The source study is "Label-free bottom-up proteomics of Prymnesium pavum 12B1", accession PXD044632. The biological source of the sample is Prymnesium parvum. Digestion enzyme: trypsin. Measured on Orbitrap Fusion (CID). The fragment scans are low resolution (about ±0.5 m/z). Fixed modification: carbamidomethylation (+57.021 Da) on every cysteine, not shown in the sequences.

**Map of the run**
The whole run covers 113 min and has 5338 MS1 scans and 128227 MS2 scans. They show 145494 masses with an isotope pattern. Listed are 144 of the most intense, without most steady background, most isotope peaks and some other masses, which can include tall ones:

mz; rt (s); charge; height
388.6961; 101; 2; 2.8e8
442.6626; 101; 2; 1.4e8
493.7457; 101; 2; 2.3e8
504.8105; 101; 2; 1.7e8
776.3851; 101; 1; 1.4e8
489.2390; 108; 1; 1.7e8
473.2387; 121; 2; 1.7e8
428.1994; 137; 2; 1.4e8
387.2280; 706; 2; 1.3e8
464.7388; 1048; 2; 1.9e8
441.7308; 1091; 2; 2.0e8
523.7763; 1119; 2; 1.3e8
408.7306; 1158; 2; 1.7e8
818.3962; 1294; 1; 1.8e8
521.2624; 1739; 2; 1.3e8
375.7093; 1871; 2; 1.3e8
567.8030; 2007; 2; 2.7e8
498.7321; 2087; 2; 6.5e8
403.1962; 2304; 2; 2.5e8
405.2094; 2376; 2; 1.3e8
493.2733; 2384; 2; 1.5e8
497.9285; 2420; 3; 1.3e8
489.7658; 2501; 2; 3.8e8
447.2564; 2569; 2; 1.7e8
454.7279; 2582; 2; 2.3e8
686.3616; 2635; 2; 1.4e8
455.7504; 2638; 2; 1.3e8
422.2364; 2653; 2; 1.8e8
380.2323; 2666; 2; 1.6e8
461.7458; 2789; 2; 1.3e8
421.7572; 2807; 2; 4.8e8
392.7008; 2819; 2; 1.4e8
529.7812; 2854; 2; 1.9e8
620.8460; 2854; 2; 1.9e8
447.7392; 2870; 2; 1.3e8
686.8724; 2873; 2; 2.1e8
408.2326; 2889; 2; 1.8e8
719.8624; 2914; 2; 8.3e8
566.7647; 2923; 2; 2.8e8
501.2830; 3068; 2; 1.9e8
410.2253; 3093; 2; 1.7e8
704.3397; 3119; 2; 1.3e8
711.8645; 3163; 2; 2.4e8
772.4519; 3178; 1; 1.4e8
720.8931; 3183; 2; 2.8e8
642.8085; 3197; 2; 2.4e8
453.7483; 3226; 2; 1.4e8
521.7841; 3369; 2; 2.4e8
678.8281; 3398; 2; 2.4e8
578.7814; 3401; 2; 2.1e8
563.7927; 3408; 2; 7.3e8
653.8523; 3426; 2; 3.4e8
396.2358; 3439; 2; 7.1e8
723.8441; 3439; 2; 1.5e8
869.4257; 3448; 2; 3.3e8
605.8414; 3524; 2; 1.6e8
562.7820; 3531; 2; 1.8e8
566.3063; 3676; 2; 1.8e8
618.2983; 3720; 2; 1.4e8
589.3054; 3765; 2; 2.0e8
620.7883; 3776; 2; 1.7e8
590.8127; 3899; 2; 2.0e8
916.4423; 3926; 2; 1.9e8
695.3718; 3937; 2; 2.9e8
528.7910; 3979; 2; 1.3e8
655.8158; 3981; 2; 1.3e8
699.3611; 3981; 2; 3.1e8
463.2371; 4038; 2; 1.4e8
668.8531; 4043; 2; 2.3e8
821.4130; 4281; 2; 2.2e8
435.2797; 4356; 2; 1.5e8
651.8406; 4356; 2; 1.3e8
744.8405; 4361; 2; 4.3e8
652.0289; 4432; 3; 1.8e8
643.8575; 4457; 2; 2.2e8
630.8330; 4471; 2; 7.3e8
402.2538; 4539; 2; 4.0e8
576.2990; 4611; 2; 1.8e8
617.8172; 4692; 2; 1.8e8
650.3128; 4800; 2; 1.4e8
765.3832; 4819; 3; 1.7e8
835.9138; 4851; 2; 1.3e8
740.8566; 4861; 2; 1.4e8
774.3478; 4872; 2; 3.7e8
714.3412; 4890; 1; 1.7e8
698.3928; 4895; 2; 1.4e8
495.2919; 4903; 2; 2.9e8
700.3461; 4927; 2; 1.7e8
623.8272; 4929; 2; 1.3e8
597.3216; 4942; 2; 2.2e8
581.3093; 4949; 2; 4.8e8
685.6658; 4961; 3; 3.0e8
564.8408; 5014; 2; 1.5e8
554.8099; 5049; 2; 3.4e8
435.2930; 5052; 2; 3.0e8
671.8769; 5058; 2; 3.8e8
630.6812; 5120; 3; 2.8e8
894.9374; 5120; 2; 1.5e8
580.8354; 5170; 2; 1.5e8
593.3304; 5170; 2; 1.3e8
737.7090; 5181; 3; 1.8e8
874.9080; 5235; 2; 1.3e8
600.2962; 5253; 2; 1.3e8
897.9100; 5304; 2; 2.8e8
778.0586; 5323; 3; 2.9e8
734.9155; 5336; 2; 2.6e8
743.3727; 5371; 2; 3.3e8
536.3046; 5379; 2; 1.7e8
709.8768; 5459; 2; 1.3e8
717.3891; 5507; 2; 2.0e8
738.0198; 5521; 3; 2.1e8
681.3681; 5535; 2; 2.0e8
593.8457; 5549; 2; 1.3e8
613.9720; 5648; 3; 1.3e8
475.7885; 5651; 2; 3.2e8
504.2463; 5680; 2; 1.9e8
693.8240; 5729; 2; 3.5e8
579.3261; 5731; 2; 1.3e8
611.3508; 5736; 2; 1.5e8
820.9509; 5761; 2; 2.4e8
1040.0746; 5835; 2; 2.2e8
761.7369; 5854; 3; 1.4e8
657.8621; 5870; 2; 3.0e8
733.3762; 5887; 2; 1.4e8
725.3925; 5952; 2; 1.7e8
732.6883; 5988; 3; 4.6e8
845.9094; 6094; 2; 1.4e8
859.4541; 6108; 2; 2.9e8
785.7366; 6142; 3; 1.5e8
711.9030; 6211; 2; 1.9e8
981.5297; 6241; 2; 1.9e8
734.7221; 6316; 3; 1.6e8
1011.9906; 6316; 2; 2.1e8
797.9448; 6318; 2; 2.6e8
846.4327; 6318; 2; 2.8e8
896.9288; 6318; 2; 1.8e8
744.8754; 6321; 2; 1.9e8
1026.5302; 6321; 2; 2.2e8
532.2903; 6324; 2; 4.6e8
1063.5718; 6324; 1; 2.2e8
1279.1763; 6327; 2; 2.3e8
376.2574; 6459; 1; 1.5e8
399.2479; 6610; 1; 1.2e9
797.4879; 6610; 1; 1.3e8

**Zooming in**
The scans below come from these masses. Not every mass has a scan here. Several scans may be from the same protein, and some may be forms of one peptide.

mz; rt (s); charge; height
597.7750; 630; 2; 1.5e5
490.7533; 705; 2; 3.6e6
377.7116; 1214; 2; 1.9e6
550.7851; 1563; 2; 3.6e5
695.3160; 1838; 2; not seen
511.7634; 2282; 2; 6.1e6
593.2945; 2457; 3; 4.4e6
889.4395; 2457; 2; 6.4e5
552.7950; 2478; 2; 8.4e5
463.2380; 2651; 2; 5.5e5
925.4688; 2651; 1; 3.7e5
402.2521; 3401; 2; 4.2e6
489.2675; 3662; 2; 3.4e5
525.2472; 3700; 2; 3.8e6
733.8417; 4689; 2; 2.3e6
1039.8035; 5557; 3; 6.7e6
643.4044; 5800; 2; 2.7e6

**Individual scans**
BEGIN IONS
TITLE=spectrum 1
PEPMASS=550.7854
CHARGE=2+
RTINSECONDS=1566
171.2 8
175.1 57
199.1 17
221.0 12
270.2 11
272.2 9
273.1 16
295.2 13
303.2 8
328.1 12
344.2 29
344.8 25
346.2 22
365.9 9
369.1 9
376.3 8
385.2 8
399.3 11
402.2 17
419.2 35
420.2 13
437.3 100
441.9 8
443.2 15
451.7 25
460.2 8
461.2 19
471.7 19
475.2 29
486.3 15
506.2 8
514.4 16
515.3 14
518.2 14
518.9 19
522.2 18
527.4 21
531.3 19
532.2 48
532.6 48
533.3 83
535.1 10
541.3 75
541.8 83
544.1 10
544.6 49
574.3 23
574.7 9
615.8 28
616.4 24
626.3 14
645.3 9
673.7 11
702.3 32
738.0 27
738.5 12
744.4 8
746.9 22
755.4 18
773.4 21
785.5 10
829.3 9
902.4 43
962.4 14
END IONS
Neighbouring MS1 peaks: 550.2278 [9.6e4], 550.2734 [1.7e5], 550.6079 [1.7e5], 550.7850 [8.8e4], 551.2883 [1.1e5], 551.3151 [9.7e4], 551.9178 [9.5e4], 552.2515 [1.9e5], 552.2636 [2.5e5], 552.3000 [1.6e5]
Proposed sequence: VVEAGAVEGGGR
Probability: 0.99
Ions assigned: y1 (175.1); y4 (346.2); y5 (475.2); y6 (574.3); y7 (645.3); y8 (702.3); y9 (773.4); y10 (902.4); y10^2+ (451.7); b2 (199.1); b3 (328.1); b4 (399.3); b6 (527.4); b7 (626.3); b8 (755.4); a2 (171.2); precursor-H2O^2+ (541.8)

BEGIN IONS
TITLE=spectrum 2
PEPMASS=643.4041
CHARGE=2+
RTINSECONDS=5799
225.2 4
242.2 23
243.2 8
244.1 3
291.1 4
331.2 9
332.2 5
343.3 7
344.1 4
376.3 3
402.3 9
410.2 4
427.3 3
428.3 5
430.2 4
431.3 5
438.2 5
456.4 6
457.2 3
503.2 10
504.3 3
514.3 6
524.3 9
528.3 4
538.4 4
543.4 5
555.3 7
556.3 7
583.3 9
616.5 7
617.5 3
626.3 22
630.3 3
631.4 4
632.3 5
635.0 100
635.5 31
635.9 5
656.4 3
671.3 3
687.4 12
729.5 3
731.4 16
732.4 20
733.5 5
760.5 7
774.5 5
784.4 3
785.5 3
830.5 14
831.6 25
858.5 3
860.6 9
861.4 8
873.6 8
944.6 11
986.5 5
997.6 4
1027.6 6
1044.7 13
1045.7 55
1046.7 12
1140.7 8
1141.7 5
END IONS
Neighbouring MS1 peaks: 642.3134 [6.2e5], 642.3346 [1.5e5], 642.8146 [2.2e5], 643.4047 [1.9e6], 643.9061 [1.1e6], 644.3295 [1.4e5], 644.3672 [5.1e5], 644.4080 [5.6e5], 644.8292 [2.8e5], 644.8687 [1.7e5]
Proposed sequence: LQTLVTSLVAIK
Probability: 0.99
Ions assigned: y3 (331.2); y4 (430.2); y5 (543.4); y6 (630.3); y7 (731.4); y8 (830.5); y10 (1044.7); b3 (343.3); b4 (456.4); b5 (555.3); b6 (656.4); y10-NH3 (1027.6); b2-NH3 (225.2); b4-H2O (438.2); b5-NH3 (538.4); a4 (428.3); b2 or y2-H2O (242.2)

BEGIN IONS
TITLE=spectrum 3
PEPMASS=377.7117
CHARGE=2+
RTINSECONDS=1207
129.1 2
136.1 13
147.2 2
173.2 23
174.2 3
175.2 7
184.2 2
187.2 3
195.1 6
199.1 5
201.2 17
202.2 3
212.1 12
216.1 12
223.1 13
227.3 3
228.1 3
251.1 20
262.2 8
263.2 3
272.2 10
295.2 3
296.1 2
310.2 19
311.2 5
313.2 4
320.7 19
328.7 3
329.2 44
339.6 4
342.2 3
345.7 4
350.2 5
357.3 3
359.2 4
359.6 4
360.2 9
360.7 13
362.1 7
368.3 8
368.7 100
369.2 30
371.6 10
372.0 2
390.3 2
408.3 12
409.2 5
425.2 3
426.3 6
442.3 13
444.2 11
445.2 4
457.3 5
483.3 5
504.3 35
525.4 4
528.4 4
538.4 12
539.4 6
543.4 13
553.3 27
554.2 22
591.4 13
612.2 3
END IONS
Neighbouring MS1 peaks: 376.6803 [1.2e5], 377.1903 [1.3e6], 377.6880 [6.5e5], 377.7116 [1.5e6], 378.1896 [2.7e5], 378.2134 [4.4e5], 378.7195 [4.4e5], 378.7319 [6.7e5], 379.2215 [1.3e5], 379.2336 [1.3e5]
Proposed sequence: NPTIGPR
Probability: 0.95
Ions assigned: y1 (175.2); y2 (272.2); y3 (329.2); y4 (442.3); y5 (543.4); y6^2+ (320.7); b2 (212.1); b3 (313.2); b4 (426.3); b5 (483.3); y4-NH3 (425.2); y5-H2O (525.4); b2-NH3 (195.1); b3-H2O (295.2); b4-H2O (408.3); a2 (184.2); precursor-H2O^2+ (368.7)

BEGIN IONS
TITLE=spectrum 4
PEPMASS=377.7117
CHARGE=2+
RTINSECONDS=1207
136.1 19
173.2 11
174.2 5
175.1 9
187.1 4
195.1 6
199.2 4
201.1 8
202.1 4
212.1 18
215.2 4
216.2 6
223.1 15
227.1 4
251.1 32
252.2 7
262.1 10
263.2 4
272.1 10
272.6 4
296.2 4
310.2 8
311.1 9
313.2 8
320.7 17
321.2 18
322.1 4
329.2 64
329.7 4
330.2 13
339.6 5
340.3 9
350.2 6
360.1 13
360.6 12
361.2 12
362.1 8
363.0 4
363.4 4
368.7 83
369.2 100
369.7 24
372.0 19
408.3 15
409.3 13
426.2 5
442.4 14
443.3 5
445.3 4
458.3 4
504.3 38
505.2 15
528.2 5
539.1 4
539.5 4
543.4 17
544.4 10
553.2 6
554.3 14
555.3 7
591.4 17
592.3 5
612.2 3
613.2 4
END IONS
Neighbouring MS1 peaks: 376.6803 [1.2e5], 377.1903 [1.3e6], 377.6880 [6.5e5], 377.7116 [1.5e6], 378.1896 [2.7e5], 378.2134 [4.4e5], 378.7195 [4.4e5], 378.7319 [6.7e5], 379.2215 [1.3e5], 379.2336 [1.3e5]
Same precursor as scan 3 and at about the same time. Recurring here: scan 3's b3, b4, y1, y2, y3, y4, y5 and y6^2+.
Proposed sequence: NPTIGPR
Probability: 0.95
Ions assigned: y1 (175.1); y2 (272.1); y3 (329.2); y4 (442.4); y5 (543.4); y6^2+ (320.7); b2 (212.1); b3 (313.2); b4 (426.2); b2-NH3 (195.1); b3-NH3 (296.2); b4-H2O (408.3); precursor-H2O^2+ (369.2); y4 isotope (443.3)

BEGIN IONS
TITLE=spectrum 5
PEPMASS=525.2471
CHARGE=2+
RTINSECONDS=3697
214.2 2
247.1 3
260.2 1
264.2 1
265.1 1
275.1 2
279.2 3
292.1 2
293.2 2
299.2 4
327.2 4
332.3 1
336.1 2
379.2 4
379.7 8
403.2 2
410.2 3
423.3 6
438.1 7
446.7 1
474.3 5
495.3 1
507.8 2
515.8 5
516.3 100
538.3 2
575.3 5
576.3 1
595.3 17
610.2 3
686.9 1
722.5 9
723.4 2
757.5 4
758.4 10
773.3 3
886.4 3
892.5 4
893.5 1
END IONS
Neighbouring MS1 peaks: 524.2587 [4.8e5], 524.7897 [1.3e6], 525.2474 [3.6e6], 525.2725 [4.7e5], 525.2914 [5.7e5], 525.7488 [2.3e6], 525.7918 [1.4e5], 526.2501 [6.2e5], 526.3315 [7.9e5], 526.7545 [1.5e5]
Proposed sequence: QYYGDYLK
Probability: 0.99
Ions assigned: y2 (260.2); y3 (423.3); y4 (538.3); y5 (595.3); y6 (758.4); y6^2+ (379.7); b3-NH3 (438.1); b5-NH3 (610.2); b6-NH3 (773.3); b7-NH3 (886.4); precursor-H2O^2+ (516.3)

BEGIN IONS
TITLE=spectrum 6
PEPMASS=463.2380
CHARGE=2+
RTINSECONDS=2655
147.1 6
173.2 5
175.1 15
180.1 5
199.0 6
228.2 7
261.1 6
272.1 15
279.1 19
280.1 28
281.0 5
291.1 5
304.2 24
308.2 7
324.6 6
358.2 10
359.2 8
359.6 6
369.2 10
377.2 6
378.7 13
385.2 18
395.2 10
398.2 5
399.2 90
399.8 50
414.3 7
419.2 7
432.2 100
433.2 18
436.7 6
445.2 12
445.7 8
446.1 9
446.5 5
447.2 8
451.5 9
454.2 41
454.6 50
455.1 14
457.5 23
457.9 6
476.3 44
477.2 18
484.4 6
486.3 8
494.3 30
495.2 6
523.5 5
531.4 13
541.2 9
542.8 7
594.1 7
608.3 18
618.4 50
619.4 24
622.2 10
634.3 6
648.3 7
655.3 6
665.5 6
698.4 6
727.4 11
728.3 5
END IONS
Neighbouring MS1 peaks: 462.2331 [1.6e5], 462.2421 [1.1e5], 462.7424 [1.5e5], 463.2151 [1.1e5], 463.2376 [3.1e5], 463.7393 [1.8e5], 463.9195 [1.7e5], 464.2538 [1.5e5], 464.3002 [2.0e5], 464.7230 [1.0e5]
Proposed sequence: (pyro)-QPVSVQER
Probability: 0.99
Ions assigned: y1 (175.1); y2 (304.2); y3 (432.2); y4 (531.4); y5 (618.4); b3 (308.2); b4 (395.2); b5 (494.3); y3-H2O (414.3); b3-NH3 (291.1); b4-H2O (377.2); b5-H2O (476.3); a3 (280.1); precursor-H2O^2+ (454.6); y3 isotope (433.2); b5 isotope (495.2); y5 isotope (619.4)

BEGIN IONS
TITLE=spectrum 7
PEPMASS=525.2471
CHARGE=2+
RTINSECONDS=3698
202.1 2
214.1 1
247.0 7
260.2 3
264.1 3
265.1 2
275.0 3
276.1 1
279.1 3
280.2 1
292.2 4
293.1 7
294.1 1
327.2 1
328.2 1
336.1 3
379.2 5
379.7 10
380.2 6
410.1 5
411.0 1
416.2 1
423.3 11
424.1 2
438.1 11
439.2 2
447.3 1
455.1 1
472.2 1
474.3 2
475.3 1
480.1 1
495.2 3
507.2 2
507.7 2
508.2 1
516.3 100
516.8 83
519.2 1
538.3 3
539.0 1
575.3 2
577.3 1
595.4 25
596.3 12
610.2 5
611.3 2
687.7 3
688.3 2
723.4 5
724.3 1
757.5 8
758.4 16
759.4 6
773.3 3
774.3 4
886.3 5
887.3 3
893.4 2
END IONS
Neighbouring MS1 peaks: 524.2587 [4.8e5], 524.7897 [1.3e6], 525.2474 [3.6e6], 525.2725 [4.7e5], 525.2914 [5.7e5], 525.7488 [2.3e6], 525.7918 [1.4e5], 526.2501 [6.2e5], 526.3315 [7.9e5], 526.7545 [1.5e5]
Same precursor as scan 5 and at about the same time. Recurring here: that scan's y2, y3, y4, y5, y6 and y6^2+.
Proposed sequence: QYYGDYLK
Probability: 0.99
Ions assigned: y2 (260.2); y3 (423.3); y4 (538.3); y5 (595.4); y6 (758.4); y6^2+ (379.7); b2 (292.2); b2-NH3 (275.0); b3-NH3 (438.1); b4-NH3 (495.2); b5-NH3 (610.2); b6-NH3 (773.3); b7-NH3 (886.3); a2 (264.1); precursor-H2O^2+ (516.3); y3 isotope (424.1); b3-NH3 isotope (439.2); y5 isotope (596.3); b5-NH3 isotope (611.3); y6 isotope (759.4); b7-NH3 isotope (887.3)

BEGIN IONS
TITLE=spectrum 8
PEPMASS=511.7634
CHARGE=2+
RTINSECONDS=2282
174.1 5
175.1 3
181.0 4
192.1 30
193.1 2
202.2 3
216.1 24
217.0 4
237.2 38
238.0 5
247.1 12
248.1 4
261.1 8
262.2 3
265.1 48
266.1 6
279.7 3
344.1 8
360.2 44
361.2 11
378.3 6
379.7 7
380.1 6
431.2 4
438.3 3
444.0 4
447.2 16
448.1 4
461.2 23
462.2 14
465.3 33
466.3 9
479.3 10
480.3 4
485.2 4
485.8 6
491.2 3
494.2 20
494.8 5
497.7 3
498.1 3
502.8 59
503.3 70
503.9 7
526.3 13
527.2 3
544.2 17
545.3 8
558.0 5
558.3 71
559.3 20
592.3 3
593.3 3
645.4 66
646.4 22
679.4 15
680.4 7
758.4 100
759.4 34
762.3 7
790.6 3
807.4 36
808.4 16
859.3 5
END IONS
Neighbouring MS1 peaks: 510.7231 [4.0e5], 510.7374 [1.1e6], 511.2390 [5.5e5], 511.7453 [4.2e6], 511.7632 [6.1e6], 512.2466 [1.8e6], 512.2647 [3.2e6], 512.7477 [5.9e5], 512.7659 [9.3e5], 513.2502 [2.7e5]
Proposed sequence: YTLSPNTAR
Probability: 0.99
Ions assigned: y1 (175.1); y4 (461.2); y5 (558.3); y5^2+ (279.7); y6 (645.4); y7 (758.4); b2 (265.1); b3 (378.3); b4 (465.3); b2-H2O (247.1); b3-H2O (360.2); b4-H2O (447.2); b5-H2O (544.2); a2 (237.2); precursor-H2O^2+ (502.8); b3-H2O isotope (361.2); b4-H2O isotope (448.1); b4 isotope (466.3); b5-H2O isotope (545.3); y5 isotope (559.3); y6 isotope (646.4); y7 isotope (759.4)

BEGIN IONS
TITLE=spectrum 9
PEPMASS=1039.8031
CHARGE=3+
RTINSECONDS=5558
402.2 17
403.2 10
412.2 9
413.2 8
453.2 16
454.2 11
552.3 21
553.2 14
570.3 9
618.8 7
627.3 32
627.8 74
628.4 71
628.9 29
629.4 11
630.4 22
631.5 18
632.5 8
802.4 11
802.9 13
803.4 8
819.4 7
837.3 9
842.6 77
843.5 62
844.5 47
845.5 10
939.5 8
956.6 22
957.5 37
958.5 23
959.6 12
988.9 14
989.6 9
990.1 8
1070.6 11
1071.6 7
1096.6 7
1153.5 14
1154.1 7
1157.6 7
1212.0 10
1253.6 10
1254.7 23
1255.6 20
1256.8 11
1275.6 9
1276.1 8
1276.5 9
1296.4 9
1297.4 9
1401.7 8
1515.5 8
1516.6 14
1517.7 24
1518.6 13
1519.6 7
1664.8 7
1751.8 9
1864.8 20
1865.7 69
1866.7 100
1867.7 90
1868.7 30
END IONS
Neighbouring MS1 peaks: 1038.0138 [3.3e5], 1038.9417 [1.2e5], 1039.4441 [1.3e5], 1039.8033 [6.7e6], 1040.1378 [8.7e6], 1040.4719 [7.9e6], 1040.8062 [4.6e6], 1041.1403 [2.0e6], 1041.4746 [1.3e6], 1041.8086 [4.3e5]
Proposed sequence: unassigned

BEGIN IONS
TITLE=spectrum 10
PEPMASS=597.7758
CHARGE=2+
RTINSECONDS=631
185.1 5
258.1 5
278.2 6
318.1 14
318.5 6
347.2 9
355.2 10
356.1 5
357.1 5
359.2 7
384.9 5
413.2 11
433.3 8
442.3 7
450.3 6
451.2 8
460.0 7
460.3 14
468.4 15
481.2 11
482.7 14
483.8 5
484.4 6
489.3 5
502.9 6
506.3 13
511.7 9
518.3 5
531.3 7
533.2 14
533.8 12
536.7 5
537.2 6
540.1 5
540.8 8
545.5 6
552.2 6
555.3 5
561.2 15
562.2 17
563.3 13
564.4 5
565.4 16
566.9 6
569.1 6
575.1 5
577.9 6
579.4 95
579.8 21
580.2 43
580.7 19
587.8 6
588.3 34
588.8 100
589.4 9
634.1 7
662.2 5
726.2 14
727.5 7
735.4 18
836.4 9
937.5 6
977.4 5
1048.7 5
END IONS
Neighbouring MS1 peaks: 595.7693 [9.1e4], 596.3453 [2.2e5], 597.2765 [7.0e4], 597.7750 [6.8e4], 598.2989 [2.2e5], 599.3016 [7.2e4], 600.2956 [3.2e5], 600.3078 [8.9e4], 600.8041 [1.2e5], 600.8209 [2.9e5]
Proposed sequence: GAETTTTDAEAK
Probability: 0.99
Ions assigned: y3 (347.2); y5 (533.2); y6^2+ (318.1); y7 (735.4); y8 (836.4); y9 (937.5); y10^2+ (533.8); b3 (258.1); b4 (359.2); b5 (460.3); b6 (561.2); b7 (662.2); b10 (977.4); b5-H2O (442.3); precursor-H2O^2+ (588.8)

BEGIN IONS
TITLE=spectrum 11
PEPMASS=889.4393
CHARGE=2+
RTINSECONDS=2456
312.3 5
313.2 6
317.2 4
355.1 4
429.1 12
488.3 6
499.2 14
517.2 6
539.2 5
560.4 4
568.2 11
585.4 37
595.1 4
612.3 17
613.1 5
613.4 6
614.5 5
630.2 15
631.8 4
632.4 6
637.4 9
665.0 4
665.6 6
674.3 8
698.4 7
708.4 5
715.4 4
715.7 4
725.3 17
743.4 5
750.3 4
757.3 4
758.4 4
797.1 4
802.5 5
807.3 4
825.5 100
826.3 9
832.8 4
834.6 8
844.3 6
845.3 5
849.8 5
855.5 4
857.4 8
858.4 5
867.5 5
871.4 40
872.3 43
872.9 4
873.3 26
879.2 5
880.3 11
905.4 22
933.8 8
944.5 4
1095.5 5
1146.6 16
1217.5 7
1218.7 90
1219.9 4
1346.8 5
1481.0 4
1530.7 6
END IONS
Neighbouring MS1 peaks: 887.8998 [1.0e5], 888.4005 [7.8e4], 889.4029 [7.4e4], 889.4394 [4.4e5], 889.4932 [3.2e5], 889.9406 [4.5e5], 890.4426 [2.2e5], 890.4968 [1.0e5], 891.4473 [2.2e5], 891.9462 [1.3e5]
Proposed sequence: TQSDKPTDASDALTVTK
Probability: 0.99
Ions assigned: y6 (632.4); y8 (834.6); y9 (905.4); y12 (1218.7); y13 (1346.8); y13^2+ (674.3); b3 (317.2); b5 (560.4); b7 (758.4); b9 (944.5); b11 (1146.6); b12 (1217.5); b8-H2O (855.5); precursor-H2O^2+ (880.3)

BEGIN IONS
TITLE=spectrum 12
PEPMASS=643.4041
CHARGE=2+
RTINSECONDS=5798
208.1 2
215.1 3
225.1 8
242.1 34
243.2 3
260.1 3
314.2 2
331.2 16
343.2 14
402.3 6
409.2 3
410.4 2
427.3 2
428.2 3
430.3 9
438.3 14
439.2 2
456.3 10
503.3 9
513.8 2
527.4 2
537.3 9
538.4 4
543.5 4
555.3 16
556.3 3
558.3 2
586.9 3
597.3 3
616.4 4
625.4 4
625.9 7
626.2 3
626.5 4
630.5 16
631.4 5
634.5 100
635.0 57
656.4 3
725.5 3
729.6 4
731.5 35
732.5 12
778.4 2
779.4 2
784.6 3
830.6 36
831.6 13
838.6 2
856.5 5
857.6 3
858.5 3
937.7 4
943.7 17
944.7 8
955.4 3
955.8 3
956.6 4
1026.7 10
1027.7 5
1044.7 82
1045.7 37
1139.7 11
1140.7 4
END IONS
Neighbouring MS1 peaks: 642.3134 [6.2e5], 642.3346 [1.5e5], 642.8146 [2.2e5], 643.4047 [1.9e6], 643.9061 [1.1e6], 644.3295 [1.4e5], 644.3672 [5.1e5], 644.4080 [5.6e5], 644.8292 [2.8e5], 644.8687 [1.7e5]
Same precursor as scan 2 and at about the same time. The peaks in common include scan 2's b6, y3, y4, y5, y6, y7, y8 and y10.
Proposed sequence: LQTLVTSLVAIK
Probability: 0.99
Ions assigned: y2 (260.1); y3 (331.2); y4 (430.3); y5 (543.5); y6 (630.5); y7 (731.5); y8 (830.6); y9 (943.7); y10 (1044.7); y11^2+ (586.9); b2 (242.1); b3 (343.2); b4 (456.3); b5 (555.3); b6 (656.4); b8 (856.5); b10 (1026.7); b11 (1139.7); y3-NH3 (314.2); b2-NH3 (225.1); b4-H2O (438.3); b5-H2O (537.3); b7-H2O (725.5); b9-H2O (937.7); a5 (527.4); precursor-H2O^2+ (634.5); b4-H2O isotope (439.2); b5 isotope (556.3); y6 isotope (631.4); y7 isotope (732.5); y8 isotope (831.6); y9 isotope (944.7); y10 isotope (1045.7); b11 isotope (1140.7)

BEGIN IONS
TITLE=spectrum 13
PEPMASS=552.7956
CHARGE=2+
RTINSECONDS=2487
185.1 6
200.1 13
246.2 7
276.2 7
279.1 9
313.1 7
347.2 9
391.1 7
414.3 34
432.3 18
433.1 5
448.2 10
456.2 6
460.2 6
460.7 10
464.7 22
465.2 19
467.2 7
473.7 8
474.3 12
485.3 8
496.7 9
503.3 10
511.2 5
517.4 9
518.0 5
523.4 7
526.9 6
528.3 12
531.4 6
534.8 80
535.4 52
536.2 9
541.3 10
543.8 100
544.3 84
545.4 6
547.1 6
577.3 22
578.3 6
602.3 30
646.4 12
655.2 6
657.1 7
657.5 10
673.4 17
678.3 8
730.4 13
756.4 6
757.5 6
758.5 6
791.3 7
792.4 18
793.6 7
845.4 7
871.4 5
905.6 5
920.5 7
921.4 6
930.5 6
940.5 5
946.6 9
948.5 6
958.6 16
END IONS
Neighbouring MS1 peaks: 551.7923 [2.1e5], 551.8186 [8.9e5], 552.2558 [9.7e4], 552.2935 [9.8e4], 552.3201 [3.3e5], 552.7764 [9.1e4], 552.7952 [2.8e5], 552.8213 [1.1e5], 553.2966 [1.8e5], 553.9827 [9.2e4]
Proposed sequence: ASTDGAGLSVVK
Probability: 0.99
Ions assigned: y2 (246.2); y6 (602.3); y8 (730.4); y9 (845.4); y10 (946.6); y11^2+ (517.4); b6 (503.3); b11 (958.6); y5-NH3 (528.3); b6-H2O (485.3); b11-H2O (940.5); a4 (347.2); a11 (930.5); y4 or b5 (432.3); b8 or y7 (673.4); precursor-H2O^2+ (543.8)

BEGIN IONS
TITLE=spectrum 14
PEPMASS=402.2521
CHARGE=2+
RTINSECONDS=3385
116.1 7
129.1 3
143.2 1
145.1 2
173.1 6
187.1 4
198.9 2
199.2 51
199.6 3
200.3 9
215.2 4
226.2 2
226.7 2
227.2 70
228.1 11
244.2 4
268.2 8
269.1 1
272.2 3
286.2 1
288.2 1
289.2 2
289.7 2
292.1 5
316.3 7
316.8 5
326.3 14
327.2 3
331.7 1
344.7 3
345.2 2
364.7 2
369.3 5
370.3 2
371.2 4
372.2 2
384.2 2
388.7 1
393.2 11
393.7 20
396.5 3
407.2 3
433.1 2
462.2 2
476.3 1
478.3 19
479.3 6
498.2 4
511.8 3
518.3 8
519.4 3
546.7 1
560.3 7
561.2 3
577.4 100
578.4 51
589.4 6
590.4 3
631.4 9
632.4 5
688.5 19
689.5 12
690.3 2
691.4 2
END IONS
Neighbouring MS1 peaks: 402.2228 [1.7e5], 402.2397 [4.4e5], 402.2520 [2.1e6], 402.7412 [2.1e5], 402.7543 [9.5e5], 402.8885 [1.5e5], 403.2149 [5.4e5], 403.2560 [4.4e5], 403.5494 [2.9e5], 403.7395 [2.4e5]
Proposed sequence: LIVAYKP
Probability: 0.99
Ions assigned: y1 (116.1); y2 (244.2); y3 (407.2); y4 (478.3); y5 (577.4); b2 (227.2); b3 (326.3); b6 (688.5); a2 (199.2); a4 (369.3); precursor-H2O^2+ (393.2); y4 isotope (479.3)

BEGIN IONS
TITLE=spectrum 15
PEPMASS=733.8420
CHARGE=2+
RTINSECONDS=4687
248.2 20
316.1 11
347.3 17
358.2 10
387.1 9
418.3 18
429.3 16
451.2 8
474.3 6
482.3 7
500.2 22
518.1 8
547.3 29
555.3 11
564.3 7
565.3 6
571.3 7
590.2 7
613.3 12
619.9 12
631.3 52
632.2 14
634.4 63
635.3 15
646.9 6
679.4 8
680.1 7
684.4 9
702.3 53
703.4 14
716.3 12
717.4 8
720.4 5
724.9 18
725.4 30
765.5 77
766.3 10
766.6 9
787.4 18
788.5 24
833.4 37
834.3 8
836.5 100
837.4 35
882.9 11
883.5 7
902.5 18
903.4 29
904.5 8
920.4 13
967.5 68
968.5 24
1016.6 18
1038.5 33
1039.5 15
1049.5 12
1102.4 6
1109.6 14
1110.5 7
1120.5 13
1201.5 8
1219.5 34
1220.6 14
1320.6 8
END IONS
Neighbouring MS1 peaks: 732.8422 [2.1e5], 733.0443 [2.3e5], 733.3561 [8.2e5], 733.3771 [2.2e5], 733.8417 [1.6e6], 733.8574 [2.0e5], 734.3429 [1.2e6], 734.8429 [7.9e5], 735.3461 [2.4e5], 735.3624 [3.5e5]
Proposed sequence: LDEAAMAMSEAVTK
Probability: 0.99
Ions assigned: y2 (248.2); y3 (347.3); y4 (418.3); y5 (547.3); y6 (634.4); y7 (765.5); y8 (836.5); y9 (967.5); y10 (1038.5); y11 (1109.6); y11^2+ (555.3); y12^2+ (619.9); b3 (358.2); b4 (429.3); b5 (500.2); b6 (631.3); b7 (702.3); b8 (833.4); b9 (920.4); b10 (1049.5); b11 (1120.5); b12 (1219.5); b13 (1320.6); b5-H2O (482.3); b6-H2O (613.3); b7-H2O (684.4); b9-H2O (902.5); b11-H2O (1102.4); b12-H2O (1201.5); precursor-H2O^2+ (724.9); b6 isotope (632.2); y6 isotope (635.3); b7 isotope (703.4); y7 isotope (766.3); b8 isotope (834.3); y8 isotope (837.4); y9 isotope (968.5); y10 isotope (1039.5); y11 isotope (1110.5)

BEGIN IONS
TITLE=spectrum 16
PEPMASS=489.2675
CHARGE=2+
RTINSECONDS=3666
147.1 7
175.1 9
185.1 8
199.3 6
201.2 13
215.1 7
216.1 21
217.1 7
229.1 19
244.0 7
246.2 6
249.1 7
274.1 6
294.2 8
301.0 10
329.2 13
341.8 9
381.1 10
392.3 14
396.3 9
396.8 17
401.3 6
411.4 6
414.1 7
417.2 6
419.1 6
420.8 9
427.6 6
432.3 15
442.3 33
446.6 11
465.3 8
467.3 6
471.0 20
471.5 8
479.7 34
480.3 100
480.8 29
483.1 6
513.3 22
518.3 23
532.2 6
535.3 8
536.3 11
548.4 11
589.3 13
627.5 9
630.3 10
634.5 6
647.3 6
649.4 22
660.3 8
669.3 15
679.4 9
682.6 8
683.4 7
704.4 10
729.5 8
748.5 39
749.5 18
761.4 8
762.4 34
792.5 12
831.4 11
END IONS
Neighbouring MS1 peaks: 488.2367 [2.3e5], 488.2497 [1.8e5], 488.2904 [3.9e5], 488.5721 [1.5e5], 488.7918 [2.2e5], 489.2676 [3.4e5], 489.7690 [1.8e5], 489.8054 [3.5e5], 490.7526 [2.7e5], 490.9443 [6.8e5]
Proposed sequence: NTLLM(ox)LEK
Probability: 0.99
Ions assigned: y1 (147.1); y4 (536.3); y5 (649.4); y6 (762.4); y7^2+ (432.3); b2 (216.1); b3 (329.2); b4 (442.3); b5 (589.3); b7 (831.4); y4-H2O (518.3); precursor-H2O^2+ (480.3)

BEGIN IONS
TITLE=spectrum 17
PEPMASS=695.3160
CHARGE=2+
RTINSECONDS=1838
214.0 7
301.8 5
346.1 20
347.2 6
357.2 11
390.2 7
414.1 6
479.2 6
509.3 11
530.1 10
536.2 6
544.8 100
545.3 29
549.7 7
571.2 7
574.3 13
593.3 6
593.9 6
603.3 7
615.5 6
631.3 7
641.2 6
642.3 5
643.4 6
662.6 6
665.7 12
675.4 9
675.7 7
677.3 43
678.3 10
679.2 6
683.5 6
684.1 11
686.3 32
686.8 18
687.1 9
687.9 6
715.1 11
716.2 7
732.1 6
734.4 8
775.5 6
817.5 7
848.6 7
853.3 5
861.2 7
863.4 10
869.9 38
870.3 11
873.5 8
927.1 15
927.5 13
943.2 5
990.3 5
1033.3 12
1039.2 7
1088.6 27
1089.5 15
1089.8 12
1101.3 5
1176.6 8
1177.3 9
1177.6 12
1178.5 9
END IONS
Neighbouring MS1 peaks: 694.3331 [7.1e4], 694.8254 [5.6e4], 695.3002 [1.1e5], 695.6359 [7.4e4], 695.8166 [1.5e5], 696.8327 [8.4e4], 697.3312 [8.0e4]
Proposed sequence: DGEPQSTTGCPIK
Probability: 0.98
Ions assigned: y3 (357.2); y5 (574.3); y6 (675.4); y8 (863.4); y10 (1088.6); y10^2+ (544.8); b7 (715.1); b9 (873.5); b10 (1033.3); b5-H2O (509.3); precursor-H2O^2+ (686.3); y10 isotope (1089.5)

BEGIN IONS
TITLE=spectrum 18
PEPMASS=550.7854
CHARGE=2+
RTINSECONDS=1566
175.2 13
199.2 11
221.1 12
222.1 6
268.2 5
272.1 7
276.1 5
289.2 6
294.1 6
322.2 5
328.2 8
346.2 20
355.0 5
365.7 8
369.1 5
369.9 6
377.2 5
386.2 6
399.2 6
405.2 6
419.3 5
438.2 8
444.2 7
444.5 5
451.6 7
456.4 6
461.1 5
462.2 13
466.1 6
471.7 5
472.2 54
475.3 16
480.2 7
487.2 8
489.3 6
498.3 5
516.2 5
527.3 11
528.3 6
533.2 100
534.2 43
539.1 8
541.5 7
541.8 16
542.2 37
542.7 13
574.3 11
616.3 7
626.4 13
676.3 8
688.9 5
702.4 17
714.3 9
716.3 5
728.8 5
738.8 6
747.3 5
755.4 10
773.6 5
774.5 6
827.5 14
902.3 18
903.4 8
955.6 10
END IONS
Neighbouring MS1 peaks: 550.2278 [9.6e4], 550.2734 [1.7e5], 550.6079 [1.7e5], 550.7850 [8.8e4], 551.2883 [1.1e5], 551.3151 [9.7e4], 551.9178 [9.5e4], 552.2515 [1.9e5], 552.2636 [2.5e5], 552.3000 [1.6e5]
Same precursor as scan 1 and at about the same time. Shared peaks include that scan's b7, b8, y1, y4, y5, y6, y8 and y10.
Proposed sequence: VVEAGAVEGGGR
Probability: 0.99
Ions assigned: y1 (175.2); y3 (289.2); y4 (346.2); y5 (475.3); y6 (574.3); y8 (702.4); y10 (902.3); b2 (199.2); b3 (328.2); b4 (399.2); b6 (527.3); b7 (626.4); b8 (755.4); y3-NH3 (272.1); b5-H2O (438.2); precursor-H2O^2+ (542.2); y10 isotope (903.4)

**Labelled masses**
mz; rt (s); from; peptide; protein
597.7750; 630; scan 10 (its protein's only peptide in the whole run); GAETTTTDAEAK; Uncharacterized protein (A0AB34JIJ3) (rests on one peptide)
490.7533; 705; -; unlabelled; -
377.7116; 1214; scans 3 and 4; NPTIGPR; Nucleosome assembly protein (A0AB34JB57)
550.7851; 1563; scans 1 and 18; VVEAGAVEGGGR; WW domain-containing protein (A0AB34J1M9)
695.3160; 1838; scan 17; DGEPQSTTGCPIK; Nucleosome assembly protein (A0AB34JB57)
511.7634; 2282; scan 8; YTLSPNTAR; O-methyltransferase domain-containing protein (A0AB34IM92)
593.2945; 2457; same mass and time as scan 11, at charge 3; TQSDKPTDASDALTVTK; Nucleosome assembly protein (A0AB34JB57)
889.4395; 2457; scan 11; TQSDKPTDASDALTVTK; Nucleosome assembly protein (A0AB34JB57)
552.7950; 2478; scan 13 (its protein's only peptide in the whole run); ASTDGAGLSVVK; Uncharacterized protein (A0AB34JHJ0) (rests on one peptide)
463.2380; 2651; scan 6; (pyro)-QPVSVQER; O-methyltransferase domain-containing protein (A0AB34IM92)
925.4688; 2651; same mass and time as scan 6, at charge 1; (pyro)-QPVSVQER; O-methyltransferase domain-containing protein (A0AB34IM92)
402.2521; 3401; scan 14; LIVAYKP; O-methyltransferase domain-containing protein (A0AB34IM92)
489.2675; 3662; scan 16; NTLLM(ox)LEK; Nucleosome assembly protein (A0AB34JB57)
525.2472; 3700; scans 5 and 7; QYYGDYLK; O-methyltransferase domain-containing protein (A0AB34IM92)
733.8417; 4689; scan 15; LDEAAMAMSEAVTK; Nucleosome assembly protein (A0AB34JB57)
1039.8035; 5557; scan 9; unlabelled; -
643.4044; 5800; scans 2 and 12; LQTLVTSLVAIK; O-methyltransferase domain-containing protein (A0AB34IM92)

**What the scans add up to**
- Scans 2, 5, 6, 7, 8, 12 and 14: 5 peptides of O-methyltransferase domain-containing protein (AB1Y20_013138, A0AB34IM92). These scans cover residues 96-107, 117-125, 133-140, 249-256 and 375-381 of its 381 residues.
- Scans 3, 4, 11, 15, 16 and 17: 5 peptides of Nucleosome assembly protein (AB1Y20_002231, A0AB34JB57). These scans cover residues 17-30, 171-183, 189-195, 242-258 and 291-298 of its 494 residues.